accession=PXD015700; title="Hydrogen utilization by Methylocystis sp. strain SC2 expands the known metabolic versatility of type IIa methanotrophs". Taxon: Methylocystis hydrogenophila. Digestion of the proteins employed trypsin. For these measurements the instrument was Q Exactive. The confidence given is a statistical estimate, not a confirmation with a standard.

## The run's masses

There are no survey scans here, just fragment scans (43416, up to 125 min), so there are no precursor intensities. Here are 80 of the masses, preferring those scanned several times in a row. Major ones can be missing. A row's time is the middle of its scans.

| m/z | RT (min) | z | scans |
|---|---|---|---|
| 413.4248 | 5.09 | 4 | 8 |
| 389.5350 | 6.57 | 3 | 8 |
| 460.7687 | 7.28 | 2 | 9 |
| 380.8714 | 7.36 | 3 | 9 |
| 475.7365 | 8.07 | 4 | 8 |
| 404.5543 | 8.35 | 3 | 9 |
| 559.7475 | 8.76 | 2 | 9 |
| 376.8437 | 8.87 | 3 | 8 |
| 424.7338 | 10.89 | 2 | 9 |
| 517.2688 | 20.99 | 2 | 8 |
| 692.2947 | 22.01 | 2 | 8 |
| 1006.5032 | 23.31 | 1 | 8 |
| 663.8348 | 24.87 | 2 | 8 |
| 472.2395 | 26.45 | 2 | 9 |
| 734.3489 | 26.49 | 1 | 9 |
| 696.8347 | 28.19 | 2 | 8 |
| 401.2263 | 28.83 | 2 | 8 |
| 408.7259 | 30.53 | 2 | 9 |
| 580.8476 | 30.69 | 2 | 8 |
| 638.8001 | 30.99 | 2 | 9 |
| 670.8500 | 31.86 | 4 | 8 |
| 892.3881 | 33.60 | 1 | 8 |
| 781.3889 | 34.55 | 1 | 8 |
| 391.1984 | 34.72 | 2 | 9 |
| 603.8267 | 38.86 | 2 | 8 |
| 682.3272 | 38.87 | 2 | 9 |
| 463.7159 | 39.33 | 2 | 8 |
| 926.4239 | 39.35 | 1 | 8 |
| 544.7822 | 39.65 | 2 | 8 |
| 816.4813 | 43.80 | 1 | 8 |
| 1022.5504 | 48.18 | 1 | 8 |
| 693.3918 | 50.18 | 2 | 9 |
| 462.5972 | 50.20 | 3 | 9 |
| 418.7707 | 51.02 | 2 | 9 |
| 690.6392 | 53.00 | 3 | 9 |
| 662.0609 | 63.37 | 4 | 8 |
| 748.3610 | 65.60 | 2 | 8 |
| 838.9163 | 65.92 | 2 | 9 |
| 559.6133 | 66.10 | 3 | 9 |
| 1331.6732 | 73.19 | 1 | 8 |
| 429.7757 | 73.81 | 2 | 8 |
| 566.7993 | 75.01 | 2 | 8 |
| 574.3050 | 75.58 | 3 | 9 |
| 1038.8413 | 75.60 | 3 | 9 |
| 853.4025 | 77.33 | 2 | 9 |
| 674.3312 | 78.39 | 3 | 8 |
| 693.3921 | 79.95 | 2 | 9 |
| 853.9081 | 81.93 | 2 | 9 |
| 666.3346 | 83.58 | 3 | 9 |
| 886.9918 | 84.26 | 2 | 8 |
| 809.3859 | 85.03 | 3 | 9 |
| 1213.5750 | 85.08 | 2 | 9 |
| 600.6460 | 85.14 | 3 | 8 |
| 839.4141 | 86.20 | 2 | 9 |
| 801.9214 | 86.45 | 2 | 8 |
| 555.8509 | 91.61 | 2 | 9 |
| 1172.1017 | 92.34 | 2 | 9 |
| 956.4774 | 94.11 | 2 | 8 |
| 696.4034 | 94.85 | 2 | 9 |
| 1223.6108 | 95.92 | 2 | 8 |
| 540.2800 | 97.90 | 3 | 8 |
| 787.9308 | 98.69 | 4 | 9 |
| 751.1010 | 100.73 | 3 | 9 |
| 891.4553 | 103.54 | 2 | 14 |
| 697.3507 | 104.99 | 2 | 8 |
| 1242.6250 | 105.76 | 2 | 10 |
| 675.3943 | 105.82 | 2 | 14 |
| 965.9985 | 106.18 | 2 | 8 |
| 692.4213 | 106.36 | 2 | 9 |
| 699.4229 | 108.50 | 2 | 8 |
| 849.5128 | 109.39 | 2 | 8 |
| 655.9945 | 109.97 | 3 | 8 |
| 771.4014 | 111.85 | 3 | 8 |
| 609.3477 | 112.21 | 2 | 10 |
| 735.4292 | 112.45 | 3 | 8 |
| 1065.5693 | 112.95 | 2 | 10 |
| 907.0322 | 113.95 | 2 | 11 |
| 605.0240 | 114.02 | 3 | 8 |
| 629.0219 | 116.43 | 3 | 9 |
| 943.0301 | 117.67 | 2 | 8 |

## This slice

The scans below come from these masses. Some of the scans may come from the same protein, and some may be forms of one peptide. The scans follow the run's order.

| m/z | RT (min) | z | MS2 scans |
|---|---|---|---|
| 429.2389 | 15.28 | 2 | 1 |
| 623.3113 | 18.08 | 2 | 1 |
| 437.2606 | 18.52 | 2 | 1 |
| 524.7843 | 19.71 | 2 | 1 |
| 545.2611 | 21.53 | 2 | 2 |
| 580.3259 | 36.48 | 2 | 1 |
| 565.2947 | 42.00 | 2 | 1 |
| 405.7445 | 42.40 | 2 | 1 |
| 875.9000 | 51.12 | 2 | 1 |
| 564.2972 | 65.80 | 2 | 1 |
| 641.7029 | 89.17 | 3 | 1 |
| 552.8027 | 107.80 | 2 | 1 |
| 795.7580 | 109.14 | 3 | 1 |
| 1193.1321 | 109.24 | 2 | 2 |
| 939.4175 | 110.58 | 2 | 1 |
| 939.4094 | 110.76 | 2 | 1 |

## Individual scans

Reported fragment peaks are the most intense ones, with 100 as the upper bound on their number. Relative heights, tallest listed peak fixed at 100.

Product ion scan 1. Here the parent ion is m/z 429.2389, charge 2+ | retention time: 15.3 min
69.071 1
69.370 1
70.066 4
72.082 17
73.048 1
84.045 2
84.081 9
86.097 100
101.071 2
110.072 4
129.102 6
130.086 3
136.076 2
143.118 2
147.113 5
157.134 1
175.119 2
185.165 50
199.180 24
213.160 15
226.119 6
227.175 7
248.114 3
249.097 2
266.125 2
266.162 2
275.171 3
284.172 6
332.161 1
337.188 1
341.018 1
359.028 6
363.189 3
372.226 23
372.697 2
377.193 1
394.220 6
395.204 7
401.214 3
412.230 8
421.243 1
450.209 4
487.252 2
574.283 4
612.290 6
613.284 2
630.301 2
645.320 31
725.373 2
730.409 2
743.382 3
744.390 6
Peptide: LVASDPQK
Match confidence: confident
Source protein: Endo-1,3-beta-glucanase btgC (EHO51_10735, A0A3G8M5M9, Methylocystis rosea)
Fragment annotation: [(70.066, "imm. P"), (72.082, "imm. V"), (84.045, "imm. Q-NH3"), (84.081, "imm. K-NH3"), (86.097, "imm. L/I"), (101.071, "imm. Q"), (129.102, "y1-H2O"), (130.086, "y1-NH3"), (147.113, "y1"), (185.165, "a2"), (213.160, "b2"), (226.119, "int PQ"), (275.171, "y2"), (372.226, "y3"), (372.697, "y7²⁺"), (487.252, "y4"), (574.283, "y5"), (645.320, "y6"), (744.390, "y7")]

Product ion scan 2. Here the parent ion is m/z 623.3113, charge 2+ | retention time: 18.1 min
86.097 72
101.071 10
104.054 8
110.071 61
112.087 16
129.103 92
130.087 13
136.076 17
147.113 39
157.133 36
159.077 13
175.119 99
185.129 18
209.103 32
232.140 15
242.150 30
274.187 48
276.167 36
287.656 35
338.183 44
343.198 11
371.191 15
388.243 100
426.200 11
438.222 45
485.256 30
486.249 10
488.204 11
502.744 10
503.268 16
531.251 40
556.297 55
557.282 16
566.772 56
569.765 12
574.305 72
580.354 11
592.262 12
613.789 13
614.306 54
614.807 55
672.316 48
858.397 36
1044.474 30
Peptide: LAGESVDADGRR
Match confidence: confident
Source protein: Probable glycine dehydrogenase (decarboxylating) subunit 1 (gcvPA, A0A3G8M9N3, Methylocystis rosea)
Fragment annotation: [(86.097, "imm. L/I"), (112.087, "imm. R-NH3"), (157.133, "a2"), (175.119, "y1"), (185.129, "b2"), (242.150, "b3"), (343.198, "a4"), (371.191, "b4"), (388.243, "y3"), (438.222, "y8²⁺"), (485.256, "y4-H2O"), (486.249, "y4-NH3"), (502.744, "y9²⁺"), (503.268, "y4"), (531.251, "y10²⁺"), (556.297, "y5-H2O"), (566.772, "y11²⁺"), (574.305, "y5"), (614.306, "precursor-H2O²⁺"), (614.807, "precursor-NH3²⁺"), (672.316, "b7"), (858.397, "b9"), (1044.474, "y10-NH3")]

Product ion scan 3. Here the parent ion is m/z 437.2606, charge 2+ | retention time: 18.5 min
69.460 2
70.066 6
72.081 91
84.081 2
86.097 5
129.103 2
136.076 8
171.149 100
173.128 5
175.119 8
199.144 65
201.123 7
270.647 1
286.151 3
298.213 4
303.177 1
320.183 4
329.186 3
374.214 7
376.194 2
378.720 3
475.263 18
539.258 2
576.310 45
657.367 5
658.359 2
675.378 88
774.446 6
Peptide: VVVTTAQR
Match confidence: confident
Source protein: Endo-1,3-beta-glucanase btgC (EHO51_10735, A0A3G8M5M9, Methylocystis rosea)
Fragment annotation: [(72.081, "imm. V"), (171.149, "a2"), (173.128, "int VT-CO"), (175.119, "y1"), (199.144, "b2"), (201.123, "int VT"), (286.151, "y2-NH3"), (298.213, "b3"), (303.177, "y2"), (329.186, "y6-H2O²⁺"), (374.214, "y3"), (378.720, "y7-H2O²⁺"), (475.263, "y4"), (576.310, "y5"), (657.367, "y6-H2O"), (675.378, "y6"), (774.446, "y7")]

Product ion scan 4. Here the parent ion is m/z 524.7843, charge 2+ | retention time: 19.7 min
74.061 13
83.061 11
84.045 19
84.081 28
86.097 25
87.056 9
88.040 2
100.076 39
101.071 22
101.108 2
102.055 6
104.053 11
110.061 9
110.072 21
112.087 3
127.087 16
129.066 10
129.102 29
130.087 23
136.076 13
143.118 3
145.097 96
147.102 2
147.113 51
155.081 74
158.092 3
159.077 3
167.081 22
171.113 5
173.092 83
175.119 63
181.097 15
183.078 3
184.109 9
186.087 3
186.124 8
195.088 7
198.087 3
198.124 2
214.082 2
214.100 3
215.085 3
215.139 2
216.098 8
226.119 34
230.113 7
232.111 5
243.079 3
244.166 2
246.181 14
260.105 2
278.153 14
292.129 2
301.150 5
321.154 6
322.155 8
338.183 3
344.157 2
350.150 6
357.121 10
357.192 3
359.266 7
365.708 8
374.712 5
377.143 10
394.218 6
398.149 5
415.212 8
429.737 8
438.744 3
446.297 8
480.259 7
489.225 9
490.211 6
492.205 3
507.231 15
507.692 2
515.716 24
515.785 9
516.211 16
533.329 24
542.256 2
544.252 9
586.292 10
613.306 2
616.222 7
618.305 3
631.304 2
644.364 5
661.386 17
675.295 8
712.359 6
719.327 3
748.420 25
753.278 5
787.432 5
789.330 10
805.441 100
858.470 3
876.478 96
Peptide: ATAGSQSSLVK
Match confidence: confident
Source protein: Fe2+-dependent dioxygenase (F7D13_08000, A0ABX6EGS1, Methylocystis rosea)
Fragment annotation: [(74.061, "imm. T"), (84.045, "imm. Q-NH3"), (84.081, "imm. K-NH3"), (86.097, "imm. L/I"), (101.071, "imm. Q"), (101.108, "imm. K"), (129.066, "int AG"), (129.102, "y1-H2O"), (130.087, "y1-NH3"), (145.097, "a2"), (147.113, "y1"), (155.081, "b2-H2O"), (173.092, "b2"), (198.087, "int SQ-H2O"), (216.098, "int SQ"), (226.119, "b3-H2O"), (230.113, "int TAG"), (246.181, "y2"), (301.150, "b4"), (344.157, "int AGSQ"), (359.266, "y3"), (365.708, "y7-H2O²⁺"), (374.712, "y7²⁺"), (394.218, "y8-H2O²⁺"), (429.737, "y9-H2O²⁺"), (438.744, "y9²⁺"), (446.297, "y4"), (480.259, "y10-H2O²⁺"), (515.785, "precursor-H2O²⁺"), (533.329, "y5"), (644.364, "y6-NH3"), (661.386, "y6"), (748.420, "y7"), (787.432, "y8-H2O"), (805.441, "y8"), (858.470, "y9-H2O"), (876.478, "y9")]

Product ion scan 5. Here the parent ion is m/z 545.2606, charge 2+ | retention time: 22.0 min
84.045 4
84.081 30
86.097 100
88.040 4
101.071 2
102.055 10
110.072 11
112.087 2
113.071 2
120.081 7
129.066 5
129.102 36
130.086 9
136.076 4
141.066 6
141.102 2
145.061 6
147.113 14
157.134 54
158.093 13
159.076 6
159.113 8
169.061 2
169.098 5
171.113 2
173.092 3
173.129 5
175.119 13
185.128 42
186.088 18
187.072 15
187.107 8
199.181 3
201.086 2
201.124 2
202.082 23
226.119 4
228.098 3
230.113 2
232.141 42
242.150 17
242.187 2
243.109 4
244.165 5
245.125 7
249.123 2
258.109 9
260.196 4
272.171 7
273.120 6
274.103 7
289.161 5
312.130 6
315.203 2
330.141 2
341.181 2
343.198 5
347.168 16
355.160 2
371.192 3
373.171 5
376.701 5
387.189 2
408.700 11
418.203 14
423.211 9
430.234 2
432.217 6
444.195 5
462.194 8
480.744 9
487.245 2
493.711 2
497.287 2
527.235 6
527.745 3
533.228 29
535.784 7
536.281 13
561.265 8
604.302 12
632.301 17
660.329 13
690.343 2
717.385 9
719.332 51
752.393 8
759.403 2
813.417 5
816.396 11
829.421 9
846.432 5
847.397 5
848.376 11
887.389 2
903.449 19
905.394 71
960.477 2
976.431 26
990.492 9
Compared with scan 2, this peptide measures about 156.10 Da lighter. Recurring here: that scan's b2, b3, b4 and y1. Shifted by that mass: scan 2's y3 to 232.141 (y2 here), y4 to 347.168 (y3 here), y5 to 418.203 (y4 here).
Peptide: LAGESVDADGR
Match confidence: confident
Source protein: Probable glycine dehydrogenase (decarboxylating) subunit 1 (gcvPA, A0A3G8M9N3, Methylocystis rosea)
Fragment annotation: [(84.045, "imm. E-H2O"), (86.097, "imm. L/I"), (88.040, "imm. D"), (101.071, "int AG-CO"), (102.055, "imm. E"), (112.087, "imm. R-NH3"), (129.066, "int AG"), (157.134, "a2"), (158.093, "y1-NH3"), (159.076, "int GE-CO"), (169.061, "int GE-H2O"), (175.119, "y1"), (185.128, "b2"), (187.072, "int GE"), (232.141, "y2"), (242.150, "b3"), (258.109, "int AGE"), (274.103, "int GES"), (330.141, "y3-NH3"), (343.198, "a4"), (347.168, "y3"), (371.192, "b4"), (418.203, "y4"), (444.195, "y9-H2O²⁺"), (533.228, "y5"), (632.301, "y6"), (719.332, "y7"), (848.376, "y8"), (887.389, "y9-H2O"), (905.394, "y9"), (976.431, "y10")]
Probable co-eluting peptide: VSGEIAEQTR, charge 2, m/z 545.28; its peaks: b2 187.107, b4 373.171, y5 604.302, y6 717.385, y7 846.432, y8 903.449

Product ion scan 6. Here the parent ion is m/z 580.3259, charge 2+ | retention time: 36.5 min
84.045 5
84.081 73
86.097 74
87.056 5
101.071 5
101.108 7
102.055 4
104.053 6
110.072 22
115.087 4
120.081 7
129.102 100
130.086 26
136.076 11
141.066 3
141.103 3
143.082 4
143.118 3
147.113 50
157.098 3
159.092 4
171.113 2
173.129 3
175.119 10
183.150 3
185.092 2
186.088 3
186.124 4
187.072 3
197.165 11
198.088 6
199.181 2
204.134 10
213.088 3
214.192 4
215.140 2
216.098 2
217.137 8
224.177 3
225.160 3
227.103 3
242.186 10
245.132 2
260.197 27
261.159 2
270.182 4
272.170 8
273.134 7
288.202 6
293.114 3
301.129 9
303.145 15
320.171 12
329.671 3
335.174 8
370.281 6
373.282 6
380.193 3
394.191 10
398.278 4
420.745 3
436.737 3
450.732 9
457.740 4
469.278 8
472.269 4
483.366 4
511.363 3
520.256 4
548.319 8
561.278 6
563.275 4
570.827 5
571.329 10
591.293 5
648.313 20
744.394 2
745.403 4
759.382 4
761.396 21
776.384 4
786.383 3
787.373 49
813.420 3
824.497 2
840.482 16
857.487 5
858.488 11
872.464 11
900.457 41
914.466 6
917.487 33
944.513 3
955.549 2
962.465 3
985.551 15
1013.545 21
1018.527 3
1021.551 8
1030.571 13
Peptide: YRPGSPEILK
Match confidence: probable
Source protein: Type I secretion system permease/ATPase (EHO51_00095, A0A3G8M2C7, Methylocystis rosea)
Fragment annotation: [(84.045, "imm. E-H2O"), (84.081, "imm. K-NH3"), (86.097, "imm. L/I"), (101.108, "imm. K"), (102.055, "imm. E"), (129.102, "y1-H2O"), (130.086, "y1-NH3"), (136.076, "imm. Y"), (147.113, "y1"), (242.186, "y2-H2O"), (260.197, "y2"), (303.145, "b2-NH3"), (320.171, "b2"), (329.671, "b6²⁺"), (373.282, "y3"), (394.191, "b7²⁺"), (420.745, "y8²⁺"), (450.732, "b8²⁺"), (561.278, "b5"), (759.382, "a7"), (787.373, "b7"), (840.482, "y8"), (872.464, "a8"), (900.457, "b8"), (985.551, "a9"), (1013.545, "b9")]

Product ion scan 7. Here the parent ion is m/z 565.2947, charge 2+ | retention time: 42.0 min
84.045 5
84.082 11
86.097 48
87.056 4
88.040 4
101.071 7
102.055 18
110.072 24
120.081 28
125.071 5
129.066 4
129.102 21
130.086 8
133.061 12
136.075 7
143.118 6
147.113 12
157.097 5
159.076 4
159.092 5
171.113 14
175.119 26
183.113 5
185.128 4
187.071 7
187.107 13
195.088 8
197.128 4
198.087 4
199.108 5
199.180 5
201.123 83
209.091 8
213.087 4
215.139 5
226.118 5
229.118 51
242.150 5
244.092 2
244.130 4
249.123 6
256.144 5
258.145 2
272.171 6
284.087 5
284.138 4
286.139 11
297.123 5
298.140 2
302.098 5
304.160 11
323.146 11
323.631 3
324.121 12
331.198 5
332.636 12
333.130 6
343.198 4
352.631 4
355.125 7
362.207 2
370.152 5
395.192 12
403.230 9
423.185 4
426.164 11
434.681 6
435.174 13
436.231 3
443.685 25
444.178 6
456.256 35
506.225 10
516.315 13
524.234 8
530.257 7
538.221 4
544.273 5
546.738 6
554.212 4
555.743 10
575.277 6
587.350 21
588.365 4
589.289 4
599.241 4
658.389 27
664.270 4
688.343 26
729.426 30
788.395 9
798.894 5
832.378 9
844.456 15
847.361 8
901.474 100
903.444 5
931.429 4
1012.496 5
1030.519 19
Peptide: VEGDAAALVER
Match confidence: confident
Source protein: a variant or close relative of Probable glycine dehydrogenase (decarboxylating) subunit 1 (gcvPA, A0A3G8M9N3, Methylocystis rosea)
Fragment annotation: [(84.045, "imm. E-H2O"), (86.097, "imm. L/I"), (88.040, "imm. D"), (102.055, "imm. E"), (159.076, "int EG-CO"), (175.119, "y1"), (185.128, "int AL"), (187.071, "int EG"), (201.123, "a2"), (229.118, "b2"), (244.092, "int GDA"), (258.145, "a3"), (284.087, "int EGD-H2O"), (286.139, "b3"), (302.098, "int EGD"), (304.160, "y2"), (403.230, "y3"), (516.315, "y4"), (587.350, "y5"), (658.389, "y6"), (729.426, "y7"), (844.456, "y8"), (901.474, "y9"), (1012.496, "y10-H2O"), (1030.519, "y10")]

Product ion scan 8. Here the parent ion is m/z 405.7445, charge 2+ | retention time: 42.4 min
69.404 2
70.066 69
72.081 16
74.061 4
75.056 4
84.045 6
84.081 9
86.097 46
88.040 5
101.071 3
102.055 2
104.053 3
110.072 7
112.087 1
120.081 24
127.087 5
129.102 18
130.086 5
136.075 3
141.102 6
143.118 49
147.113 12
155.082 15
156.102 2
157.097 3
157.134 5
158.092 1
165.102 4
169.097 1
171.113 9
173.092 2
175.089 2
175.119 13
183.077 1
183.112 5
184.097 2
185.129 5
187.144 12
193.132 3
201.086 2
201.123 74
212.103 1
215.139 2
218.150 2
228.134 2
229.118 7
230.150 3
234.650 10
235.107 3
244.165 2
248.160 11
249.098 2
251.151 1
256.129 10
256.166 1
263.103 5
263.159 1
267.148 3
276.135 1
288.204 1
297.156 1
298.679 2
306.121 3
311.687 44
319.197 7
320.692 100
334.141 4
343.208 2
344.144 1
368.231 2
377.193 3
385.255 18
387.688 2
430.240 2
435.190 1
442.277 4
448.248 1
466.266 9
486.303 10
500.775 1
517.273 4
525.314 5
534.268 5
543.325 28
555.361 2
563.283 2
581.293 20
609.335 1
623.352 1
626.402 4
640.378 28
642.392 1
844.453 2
Peptide: GIPGTPIR
Match confidence: probable
Source protein: Fe2+-dependent dioxygenase (F7D13_08000, A0ABX6EGS1, Methylocystis rosea)
Fragment annotation: [(70.066, "imm. P"), (74.061, "imm. T"), (86.097, "imm. L/I"), (112.087, "imm. R-NH3"), (127.087, "int PG-CO"), (143.118, "a2"), (155.082, "int PG"), (158.092, "y1-NH3"), (171.113, "b2"), (175.119, "y1"), (234.650, "y4-H2O²⁺"), (256.129, "int PGT"), (263.159, "y5-H2O²⁺"), (288.204, "y2"), (311.687, "y6-H2O²⁺"), (320.692, "y6²⁺"), (368.231, "y3-NH3"), (385.255, "y3"), (486.303, "y4"), (525.314, "y5-H2O"), (543.325, "y5"), (623.352, "y6-NH3"), (640.378, "y6")]
Probable co-eluting peptide: DLDFATK, charge 2, m/z 405.20; its peaks: y1 147.113, b2 229.118, y2 248.160, y3 319.197, b3 344.144, y4 466.266, y5 581.293

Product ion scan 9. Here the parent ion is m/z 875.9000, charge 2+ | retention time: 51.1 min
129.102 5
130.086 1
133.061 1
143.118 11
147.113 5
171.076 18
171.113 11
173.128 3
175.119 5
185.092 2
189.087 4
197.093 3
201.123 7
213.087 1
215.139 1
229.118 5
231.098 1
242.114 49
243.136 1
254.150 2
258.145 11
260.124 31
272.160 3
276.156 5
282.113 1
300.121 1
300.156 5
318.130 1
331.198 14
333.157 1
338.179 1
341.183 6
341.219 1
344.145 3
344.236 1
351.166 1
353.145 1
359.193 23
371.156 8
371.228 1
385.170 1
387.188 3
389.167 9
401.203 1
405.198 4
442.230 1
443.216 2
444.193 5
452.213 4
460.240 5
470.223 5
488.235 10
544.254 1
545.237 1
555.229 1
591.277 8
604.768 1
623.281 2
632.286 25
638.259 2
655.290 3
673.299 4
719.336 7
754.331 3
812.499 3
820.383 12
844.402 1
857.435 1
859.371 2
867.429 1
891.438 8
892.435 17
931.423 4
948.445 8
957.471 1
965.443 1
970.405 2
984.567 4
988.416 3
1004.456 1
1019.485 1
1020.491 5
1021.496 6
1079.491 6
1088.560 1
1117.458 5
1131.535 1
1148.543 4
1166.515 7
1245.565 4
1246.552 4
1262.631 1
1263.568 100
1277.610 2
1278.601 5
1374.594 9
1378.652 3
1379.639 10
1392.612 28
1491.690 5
Peptide: STAVEPSMQTQWEEK
Match confidence: confident
Source protein: Type I secretion system permease/ATPase (EHO51_00095, A0A3G8M2C7, Methylocystis rosea)
Fragment annotation: [(129.102, "y1-H2O"), (130.086, "y1-NH3"), (143.118, "int AV-CO"), (147.113, "y1"), (171.076, "b2-H2O"), (171.113, "int AV"), (185.092, "int PS"), (189.087, "b2"), (201.123, "int VE-CO"), (229.118, "int VE"), (242.114, "b3-H2O"), (254.150, "int TAV-H2O"), (258.145, "y2-H2O"), (260.124, "b3"), (272.160, "int TAV"), (276.156, "y2"), (300.156, "int AVE"), (331.198, "a4"), (341.183, "b4-H2O"), (359.193, "b4"), (387.188, "y3-H2O"), (401.203, "int TAVE"), (405.198, "y3"), (444.193, "int PSMQ"), (460.240, "a5"), (470.223, "b5-H2O"), (488.235, "b5"), (544.254, "int QTQW"), (545.237, "int TQWE"), (591.277, "y4"), (623.281, "y10-H2O²⁺"), (632.286, "y10²⁺"), (673.299, "int PSMQTQ"), (719.336, "y5"), (820.383, "y6"), (931.423, "b9"), (948.445, "y7"), (1079.491, "y8"), (1166.515, "y9"), (1245.565, "y10-H2O"), (1246.552, "y10-NH3"), (1263.568, "y10"), (1374.594, "y11-H2O"), (1392.612, "y11"), (1491.690, "y12")]

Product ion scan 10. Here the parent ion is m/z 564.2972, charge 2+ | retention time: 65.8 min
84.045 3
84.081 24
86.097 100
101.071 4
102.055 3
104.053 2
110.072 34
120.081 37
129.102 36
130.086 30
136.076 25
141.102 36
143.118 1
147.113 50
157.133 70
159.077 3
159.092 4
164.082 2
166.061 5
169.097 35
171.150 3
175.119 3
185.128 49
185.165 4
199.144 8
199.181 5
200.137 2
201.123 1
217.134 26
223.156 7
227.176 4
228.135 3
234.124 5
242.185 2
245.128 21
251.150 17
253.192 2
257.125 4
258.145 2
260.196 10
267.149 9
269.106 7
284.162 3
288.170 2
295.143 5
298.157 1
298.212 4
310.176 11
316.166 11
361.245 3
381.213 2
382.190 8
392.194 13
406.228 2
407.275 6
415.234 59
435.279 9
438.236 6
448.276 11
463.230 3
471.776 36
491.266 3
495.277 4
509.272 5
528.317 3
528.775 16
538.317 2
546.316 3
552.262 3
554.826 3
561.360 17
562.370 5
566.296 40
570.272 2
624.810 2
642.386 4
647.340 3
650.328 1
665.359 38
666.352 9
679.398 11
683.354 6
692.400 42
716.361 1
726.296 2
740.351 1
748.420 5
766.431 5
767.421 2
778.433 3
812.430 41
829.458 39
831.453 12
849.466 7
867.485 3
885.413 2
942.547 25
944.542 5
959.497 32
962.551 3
Peptide: APFFVGAGAYK
Match confidence: confident
Source protein: Probable glycine dehydrogenase (decarboxylating) subunit 1 (gcvPA, A0A3G8M9N3, Methylocystis rosea)
Fragment annotation: [(84.081, "imm. K-NH3"), (120.081, "imm. F"), (129.102, "y1-H2O"), (130.086, "y1-NH3"), (136.076, "imm. Y"), (141.102, "a2"), (147.113, "y1"), (169.097, "b2"), (228.135, "int VGA"), (257.125, "int GAGA"), (288.170, "a3"), (298.157, "b3-H2O"), (310.176, "y2"), (316.166, "b3"), (381.213, "y3"), (392.194, "int PFF"), (438.236, "y4"), (463.230, "b4"), (491.266, "int PFFV"), (509.272, "y5"), (528.775, "y10²⁺"), (566.296, "y6"), (665.359, "y7"), (812.430, "y8"), (959.497, "y9")]
Probable co-eluting peptide: AILHMLSTLK, charge 2, m/z 563.84; its peaks: b2 185.128, y2 260.196, b3 298.212, y3 361.245, y4 448.276, y5 561.360, b6 679.398, y6 692.400, b7 766.431, y7 829.458, y8 942.547

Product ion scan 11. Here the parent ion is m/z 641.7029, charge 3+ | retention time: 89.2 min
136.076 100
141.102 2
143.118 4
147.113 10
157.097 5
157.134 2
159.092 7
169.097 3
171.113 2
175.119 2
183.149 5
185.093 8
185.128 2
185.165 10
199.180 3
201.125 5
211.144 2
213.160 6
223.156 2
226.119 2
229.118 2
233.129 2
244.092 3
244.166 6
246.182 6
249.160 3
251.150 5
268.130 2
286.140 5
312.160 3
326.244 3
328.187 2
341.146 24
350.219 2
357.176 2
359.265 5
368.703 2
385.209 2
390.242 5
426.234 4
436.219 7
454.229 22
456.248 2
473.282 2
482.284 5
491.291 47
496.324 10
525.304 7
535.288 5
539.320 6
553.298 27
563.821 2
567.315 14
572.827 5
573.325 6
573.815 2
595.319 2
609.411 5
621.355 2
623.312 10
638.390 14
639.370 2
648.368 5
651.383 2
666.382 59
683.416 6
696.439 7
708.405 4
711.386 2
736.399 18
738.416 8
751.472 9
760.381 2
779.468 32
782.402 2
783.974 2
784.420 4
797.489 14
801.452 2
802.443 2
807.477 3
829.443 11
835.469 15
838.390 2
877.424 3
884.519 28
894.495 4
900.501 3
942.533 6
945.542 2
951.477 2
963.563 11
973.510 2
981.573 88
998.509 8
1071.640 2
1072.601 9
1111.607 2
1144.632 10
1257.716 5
Peptide: LPAGDLVLYPSTSLHLVK
Match confidence: confident
Source protein: Fe2+-dependent dioxygenase (F7D13_08000, A0ABX6EGS1, Methylocystis rosea)
Fragment annotation: [(136.076, "imm. Y"), (141.102, "int PA-CO"), (147.113, "y1"), (157.097, "int PS-CO"), (169.097, "int PA"), (183.149, "a2"), (185.093, "int PS"), (185.165, "int LV-CO"), (201.125, "int SL"), (211.144, "b2"), (213.160, "int LV"), (223.156, "int LH-CO"), (226.119, "int PAG"), (229.118, "int DL"), (244.092, "int AGD"), (246.182, "y2"), (251.150, "int LH"), (286.140, "int GDL"), (326.244, "int LVL"), (328.187, "int DLV"), (341.146, "int PAGD"), (350.219, "int HLV"), (357.176, "int AGDL"), (359.265, "y3"), (385.209, "int GDLV"), (390.242, "y7-H2O²⁺"), (426.234, "a5"), (436.219, "b5-H2O"), (454.229, "b5"), (482.284, "y9-H2O²⁺"), (491.291, "y9²⁺"), (496.324, "y4"), (539.320, "a6"), (553.298, "int PAGDLV"), (563.821, "y10-H2O²⁺"), (567.315, "b6"), (572.827, "y10²⁺"), (573.325, "y10²⁺ iso1"), (609.411, "y5"), (623.312, "int PSTSLH"), (638.390, "a7"), (648.368, "b7-H2O"), (666.382, "b7"), (696.439, "y6"), (751.472, "a8"), (779.468, "b8"), (797.489, "y7"), (884.519, "y8"), (942.533, "b9"), (963.563, "y9-H2O"), (981.573, "y9"), (1144.632, "y10"), (1257.716, "y11")]

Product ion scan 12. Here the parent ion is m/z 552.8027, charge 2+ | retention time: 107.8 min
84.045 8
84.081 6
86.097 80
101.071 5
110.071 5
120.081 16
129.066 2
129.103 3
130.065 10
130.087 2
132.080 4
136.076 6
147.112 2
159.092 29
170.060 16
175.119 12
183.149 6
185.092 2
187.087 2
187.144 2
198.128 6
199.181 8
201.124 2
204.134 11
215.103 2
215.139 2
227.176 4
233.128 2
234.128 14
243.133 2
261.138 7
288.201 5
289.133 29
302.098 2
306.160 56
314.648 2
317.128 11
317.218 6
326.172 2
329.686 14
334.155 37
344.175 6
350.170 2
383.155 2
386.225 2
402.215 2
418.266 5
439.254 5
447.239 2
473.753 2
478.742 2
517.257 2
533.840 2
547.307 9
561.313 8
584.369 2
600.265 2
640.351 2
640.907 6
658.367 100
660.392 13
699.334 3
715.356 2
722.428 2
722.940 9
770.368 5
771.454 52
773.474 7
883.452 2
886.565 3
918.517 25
Peptide: WFLPSIWR
Match confidence: confident
Source protein: Type I secretion system permease/ATPase (EHO51_00095, A0A3G8M2C7, Methylocystis rosea)
Fragment annotation: [(86.097, "imm. L/I"), (120.081, "imm. F"), (159.092, "imm. W"), (175.119, "y1"), (185.092, "int PS"), (201.124, "int SI"), (306.160, "a2"), (329.686, "y5²⁺"), (334.155, "b2"), (344.175, "y2-NH3"), (386.225, "y6²⁺"), (447.239, "b3"), (561.313, "y4"), (640.351, "y5-H2O"), (658.367, "y5"), (771.454, "y6"), (918.517, "y7")]

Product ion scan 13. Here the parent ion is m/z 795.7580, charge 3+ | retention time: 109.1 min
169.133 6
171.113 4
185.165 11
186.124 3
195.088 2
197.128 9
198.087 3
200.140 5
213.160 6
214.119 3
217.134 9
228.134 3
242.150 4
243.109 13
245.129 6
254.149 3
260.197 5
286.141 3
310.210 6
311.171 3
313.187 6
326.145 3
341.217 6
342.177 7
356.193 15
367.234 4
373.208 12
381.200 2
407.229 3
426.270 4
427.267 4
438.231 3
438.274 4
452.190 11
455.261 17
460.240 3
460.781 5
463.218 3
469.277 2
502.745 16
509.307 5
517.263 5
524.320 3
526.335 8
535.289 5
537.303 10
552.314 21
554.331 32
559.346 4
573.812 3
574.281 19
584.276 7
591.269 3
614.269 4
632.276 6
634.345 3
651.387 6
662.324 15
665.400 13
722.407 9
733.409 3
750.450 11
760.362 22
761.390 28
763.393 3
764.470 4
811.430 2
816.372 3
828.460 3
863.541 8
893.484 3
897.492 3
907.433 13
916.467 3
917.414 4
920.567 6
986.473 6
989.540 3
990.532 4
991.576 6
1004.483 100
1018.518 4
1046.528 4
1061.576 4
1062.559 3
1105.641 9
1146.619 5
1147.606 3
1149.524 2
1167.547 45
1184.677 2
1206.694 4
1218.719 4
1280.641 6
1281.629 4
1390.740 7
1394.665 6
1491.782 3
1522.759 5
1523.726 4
Peptide: VLQNVPVIGANIYPFWGGSPEK
Match confidence: confident
Source protein: Endo-1,3-beta-glucanase btgC (EHO51_10735, A0A3G8M5M9, Methylocystis rosea)
Fragment annotation: [(169.133, "int VP-CO"), (171.113, "int IG"), (185.165, "a2"), (186.124, "int NV-CO"), (197.128, "int VP"), (200.140, "int NI-CO"), (213.160, "b2"), (214.119, "int NV"), (217.134, "int PF-CO"), (228.134, "int NI"), (242.150, "int LQ"), (243.109, "int QN"), (245.129, "int PF"), (310.210, "int PVI"), (311.171, "int NVP"), (341.217, "b3"), (342.177, "int QNV"), (356.193, "int LQN"), (367.234, "int PVIG"), (373.208, "y3"), (427.267, "a4"), (438.231, "b4-NH3"), (438.274, "int PVIGA"), (455.261, "b4"), (460.240, "y4"), (502.745, "y9²⁺"), (517.263, "y5"), (526.335, "a5"), (537.303, "b5-NH3"), (552.314, "int PVIGAN"), (554.331, "b5"), (574.281, "y6"), (584.276, "y10²⁺"), (651.387, "b6"), (750.450, "b7"), (760.362, "y7"), (863.541, "b8"), (907.433, "y8"), (916.467, "y17²⁺"), (920.567, "b9"), (986.473, "y9-H2O"), (1004.483, "y9"), (1105.641, "b11"), (1149.524, "y10-H2O"), (1167.547, "y10"), (1218.719, "b12"), (1280.641, "y11"), (1394.665, "y12")]
Probable co-eluting peptide: GHEGAPLVIGDVMYLHTPFPNNVYALDLK, charge 4, m/z 795.91; its peaks: b2 195.088, y2 260.197, b5 452.190, y5 559.346, b7 662.324, y6 722.407, b8 761.390, b11 1046.528, y10 1146.619, y12 1390.740, y13 1491.782

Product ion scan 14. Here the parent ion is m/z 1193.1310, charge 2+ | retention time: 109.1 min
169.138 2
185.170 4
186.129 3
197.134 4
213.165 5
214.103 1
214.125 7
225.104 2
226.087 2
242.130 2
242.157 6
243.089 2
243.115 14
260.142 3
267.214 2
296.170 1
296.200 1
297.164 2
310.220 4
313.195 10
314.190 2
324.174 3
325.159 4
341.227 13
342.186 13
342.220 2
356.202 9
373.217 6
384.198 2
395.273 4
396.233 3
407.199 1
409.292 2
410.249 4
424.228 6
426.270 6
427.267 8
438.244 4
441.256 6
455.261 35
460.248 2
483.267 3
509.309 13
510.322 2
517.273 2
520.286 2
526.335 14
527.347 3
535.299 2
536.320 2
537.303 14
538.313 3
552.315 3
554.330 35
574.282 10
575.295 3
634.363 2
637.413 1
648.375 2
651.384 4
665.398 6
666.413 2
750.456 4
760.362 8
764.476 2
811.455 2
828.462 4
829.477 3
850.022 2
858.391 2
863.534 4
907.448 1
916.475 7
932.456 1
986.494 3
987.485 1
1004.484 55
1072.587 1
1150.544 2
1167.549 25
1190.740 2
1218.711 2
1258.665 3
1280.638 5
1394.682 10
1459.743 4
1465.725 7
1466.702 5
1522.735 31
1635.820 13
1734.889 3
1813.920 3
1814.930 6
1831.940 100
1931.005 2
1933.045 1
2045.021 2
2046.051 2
Same neutral mass as scan 13, at another charge and at about the same time. Shared peaks include that scan's y4, y6, y7, y9, y10, y11, y12 and y17²⁺.
Peptide: VLQNVPVIGANIYPFWGGSPEK
Match confidence: confident
Source protein: Endo-1,3-beta-glucanase btgC (EHO51_10735, A0A3G8M5M9, Methylocystis rosea)
Fragment annotation: [(296.200, "int VPV"), (427.267, "a4"), (455.261, "b4"), (460.248, "y4"), (526.335, "a5"), (536.320, "b5-H2O"), (537.303, "b5-NH3"), (552.315, "int PVIGAN"), (554.330, "b5"), (574.282, "y6"), (634.363, "b6-NH3"), (651.384, "b6"), (750.456, "b7"), (760.362, "y7"), (863.534, "b8"), (916.475, "y17²⁺"), (1004.484, "y9"), (1167.549, "y10"), (1218.711, "b12"), (1280.638, "y11"), (1394.682, "y12"), (1465.725, "y13"), (1522.735, "y14"), (1635.820, "y15"), (1734.889, "y16"), (1813.920, "y17-H2O"), (1814.930, "y17-NH3"), (1831.940, "y17"), (1931.005, "y18")]

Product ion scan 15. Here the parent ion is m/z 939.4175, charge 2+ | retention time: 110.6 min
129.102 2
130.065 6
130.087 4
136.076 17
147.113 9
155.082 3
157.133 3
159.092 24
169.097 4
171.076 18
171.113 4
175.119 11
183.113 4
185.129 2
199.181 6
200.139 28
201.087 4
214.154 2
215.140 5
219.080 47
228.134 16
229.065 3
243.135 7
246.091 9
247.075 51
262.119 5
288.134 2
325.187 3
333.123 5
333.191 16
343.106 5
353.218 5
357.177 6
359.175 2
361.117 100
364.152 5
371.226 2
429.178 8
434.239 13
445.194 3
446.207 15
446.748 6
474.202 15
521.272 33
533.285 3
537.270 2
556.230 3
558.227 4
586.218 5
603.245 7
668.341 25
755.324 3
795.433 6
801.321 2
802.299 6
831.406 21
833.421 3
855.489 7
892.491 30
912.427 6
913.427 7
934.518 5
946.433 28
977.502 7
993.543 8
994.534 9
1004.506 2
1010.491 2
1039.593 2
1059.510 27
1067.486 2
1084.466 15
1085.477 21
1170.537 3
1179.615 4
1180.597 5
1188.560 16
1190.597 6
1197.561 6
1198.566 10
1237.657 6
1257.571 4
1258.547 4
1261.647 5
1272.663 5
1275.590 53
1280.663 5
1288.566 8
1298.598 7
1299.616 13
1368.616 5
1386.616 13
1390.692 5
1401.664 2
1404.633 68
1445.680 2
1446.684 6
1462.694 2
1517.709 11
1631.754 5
Peptide: DMNIESEIDYFSTWK
Match confidence: confident
Source protein: Endo-1,3-beta-glucanase btgC (EHO51_10735, A0A3G8M5M9, Methylocystis rosea)
Fragment annotation: [(129.102, "y1-H2O"), (130.087, "y1-NH3"), (136.076, "imm. Y"), (147.113, "y1"), (159.092, "imm. W"), (200.139, "int NI-CO"), (215.140, "int IE-CO"), (219.080, "a2"), (228.134, "int NI"), (229.065, "b2-H2O"), (243.135, "int IE"), (246.091, "int MN"), (247.075, "b2"), (288.134, "int TW"), (333.123, "a3"), (333.191, "y2"), (343.106, "b3-H2O"), (357.177, "int NIE"), (359.175, "int MNI"), (361.117, "b3"), (434.239, "y3"), (445.194, "int SEID"), (446.207, "a4"), (474.202, "b4"), (521.272, "y4"), (586.218, "b5-NH3"), (603.245, "b5"), (668.341, "y5"), (802.299, "b7-NH3"), (831.406, "y6"), (946.433, "y7"), (1059.510, "y8"), (1170.537, "y9-H2O"), (1188.560, "y9"), (1257.571, "y10-H2O"), (1275.590, "y10"), (1386.616, "y11-H2O"), (1404.633, "y11"), (1517.709, "y12"), (1631.754, "y13")]

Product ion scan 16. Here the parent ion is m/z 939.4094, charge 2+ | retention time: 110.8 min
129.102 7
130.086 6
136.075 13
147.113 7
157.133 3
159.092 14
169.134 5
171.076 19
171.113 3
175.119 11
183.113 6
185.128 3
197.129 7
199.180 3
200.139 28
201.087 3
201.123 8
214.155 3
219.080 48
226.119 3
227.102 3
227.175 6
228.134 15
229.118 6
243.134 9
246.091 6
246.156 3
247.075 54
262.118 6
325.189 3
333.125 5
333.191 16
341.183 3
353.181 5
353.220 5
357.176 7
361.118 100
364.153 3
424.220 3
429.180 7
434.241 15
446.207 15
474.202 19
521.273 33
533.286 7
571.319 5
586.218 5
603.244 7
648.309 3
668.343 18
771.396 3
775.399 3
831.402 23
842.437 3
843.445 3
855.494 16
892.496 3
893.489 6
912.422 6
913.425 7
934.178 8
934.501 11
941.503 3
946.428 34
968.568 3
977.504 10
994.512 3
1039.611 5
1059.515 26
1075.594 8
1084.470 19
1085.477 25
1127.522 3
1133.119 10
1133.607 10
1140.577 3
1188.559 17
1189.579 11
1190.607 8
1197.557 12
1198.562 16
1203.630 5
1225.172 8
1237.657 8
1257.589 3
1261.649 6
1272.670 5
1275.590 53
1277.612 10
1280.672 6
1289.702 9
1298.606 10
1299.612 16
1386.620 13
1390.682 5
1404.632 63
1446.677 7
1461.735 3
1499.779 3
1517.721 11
The same precursor as scan 15 and at about the same time. The peaks in common include that scan's y5, y6, y7, y8, y9, y10, y11 and y12.
Peptide: DMNIESEIDYFSTWK
Match confidence: probable
Source protein: Endo-1,3-beta-glucanase btgC (EHO51_10735, A0A3G8M5M9, Methylocystis rosea)
Fragment annotation: [(129.102, "y1-H2O"), (130.086, "y1-NH3"), (136.075, "imm. Y"), (147.113, "y1"), (159.092, "imm. W"), (200.139, "int NI-CO"), (201.123, "int ID-CO"), (219.080, "a2"), (228.134, "int NI"), (229.118, "int ID"), (243.134, "int IE"), (246.091, "int MN"), (247.075, "b2"), (333.125, "a3"), (333.191, "y2"), (357.176, "int NIE"), (361.118, "b3"), (434.241, "y3"), (446.207, "a4"), (474.202, "b4"), (521.273, "y4"), (586.218, "b5-NH3"), (603.244, "b5"), (668.343, "y5"), (831.402, "y6"), (946.428, "y7"), (1059.515, "y8"), (1188.559, "y9"), (1257.589, "y10-H2O"), (1275.590, "y10"), (1386.620, "y11-H2O"), (1404.632, "y11"), (1517.721, "y12")]

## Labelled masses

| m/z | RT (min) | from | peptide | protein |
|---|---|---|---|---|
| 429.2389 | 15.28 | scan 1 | LVASDPQK | Endo-1,3-beta-glucanase btgC (A0A3G8M5M9) |
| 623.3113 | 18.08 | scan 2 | LAGESVDADGRR | gcvPA |
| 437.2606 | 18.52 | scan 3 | VVVTTAQR | Endo-1,3-beta-glucanase btgC (A0A3G8M5M9) |
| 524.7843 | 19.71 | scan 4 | ATAGSQSSLVK | Fe2+-dependent dioxygenase (A0ABX6EGS1) |
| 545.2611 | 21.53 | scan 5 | LAGESVDADGR | gcvPA |
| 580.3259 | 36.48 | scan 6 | YRPGSPEILK | Type I secretion system permease/ATPase (A0A3G8M2C7) |
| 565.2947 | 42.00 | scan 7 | VEGDAAALVER | a variant or close relative of gcvPA |
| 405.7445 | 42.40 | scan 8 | GIPGTPIR | Fe2+-dependent dioxygenase (A0ABX6EGS1) |
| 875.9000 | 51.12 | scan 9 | STAVEPSMQTQWEEK | Type I secretion system permease/ATPase (A0A3G8M2C7) |
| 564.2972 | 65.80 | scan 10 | APFFVGAGAYK | gcvPA |
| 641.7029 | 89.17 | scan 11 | LPAGDLVLYPSTSLHLVK | Fe2+-dependent dioxygenase (A0ABX6EGS1) |
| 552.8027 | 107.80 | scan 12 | WFLPSIWR | Type I secretion system permease/ATPase (A0A3G8M2C7) |
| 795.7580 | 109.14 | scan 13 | VLQNVPVIGANIYPFWGGSPEK | Endo-1,3-beta-glucanase btgC (A0A3G8M5M9) |
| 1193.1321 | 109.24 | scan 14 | VLQNVPVIGANIYPFWGGSPEK | Endo-1,3-beta-glucanase btgC (A0A3G8M5M9) |
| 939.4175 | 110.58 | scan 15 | DMNIESEIDYFSTWK | Endo-1,3-beta-glucanase btgC (A0A3G8M5M9) |
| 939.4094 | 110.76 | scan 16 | DMNIESEIDYFSTWK | Endo-1,3-beta-glucanase btgC (A0A3G8M5M9) |

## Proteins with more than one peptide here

- Scans 1, 3, 13, 14, 15 and 16: 4 peptides of Endo-1,3-beta-glucanase btgC (EHO51_10735, A0A3G8M5M9, Methylocystis rosea). These scans cover residues 168-175, 182-211 and 254-268 of its 318 residues.
- Scans 2, 5, 7 and 10: 4 peptides of Probable glycine dehydrogenase (decarboxylating) subunit 1 (gcvPA, A0A3G8M9N3, Methylocystis rosea) or of its close relatives.
- Scans 4, 8 and 11: 3 peptides of Fe2+-dependent dioxygenase (F7D13_08000, A0ABX6EGS1, Methylocystis rosea). These scans cover residues 31-41, 103-110 and 145-162 of its 227 residues.
- Scans 6, 9 and 12: 3 peptides of Type I secretion system permease/ATPase (EHO51_00095, A0A3G8M2C7, Methylocystis rosea). These scans cover residues 160-167, 363-377 and 496-505 of its 730 residues.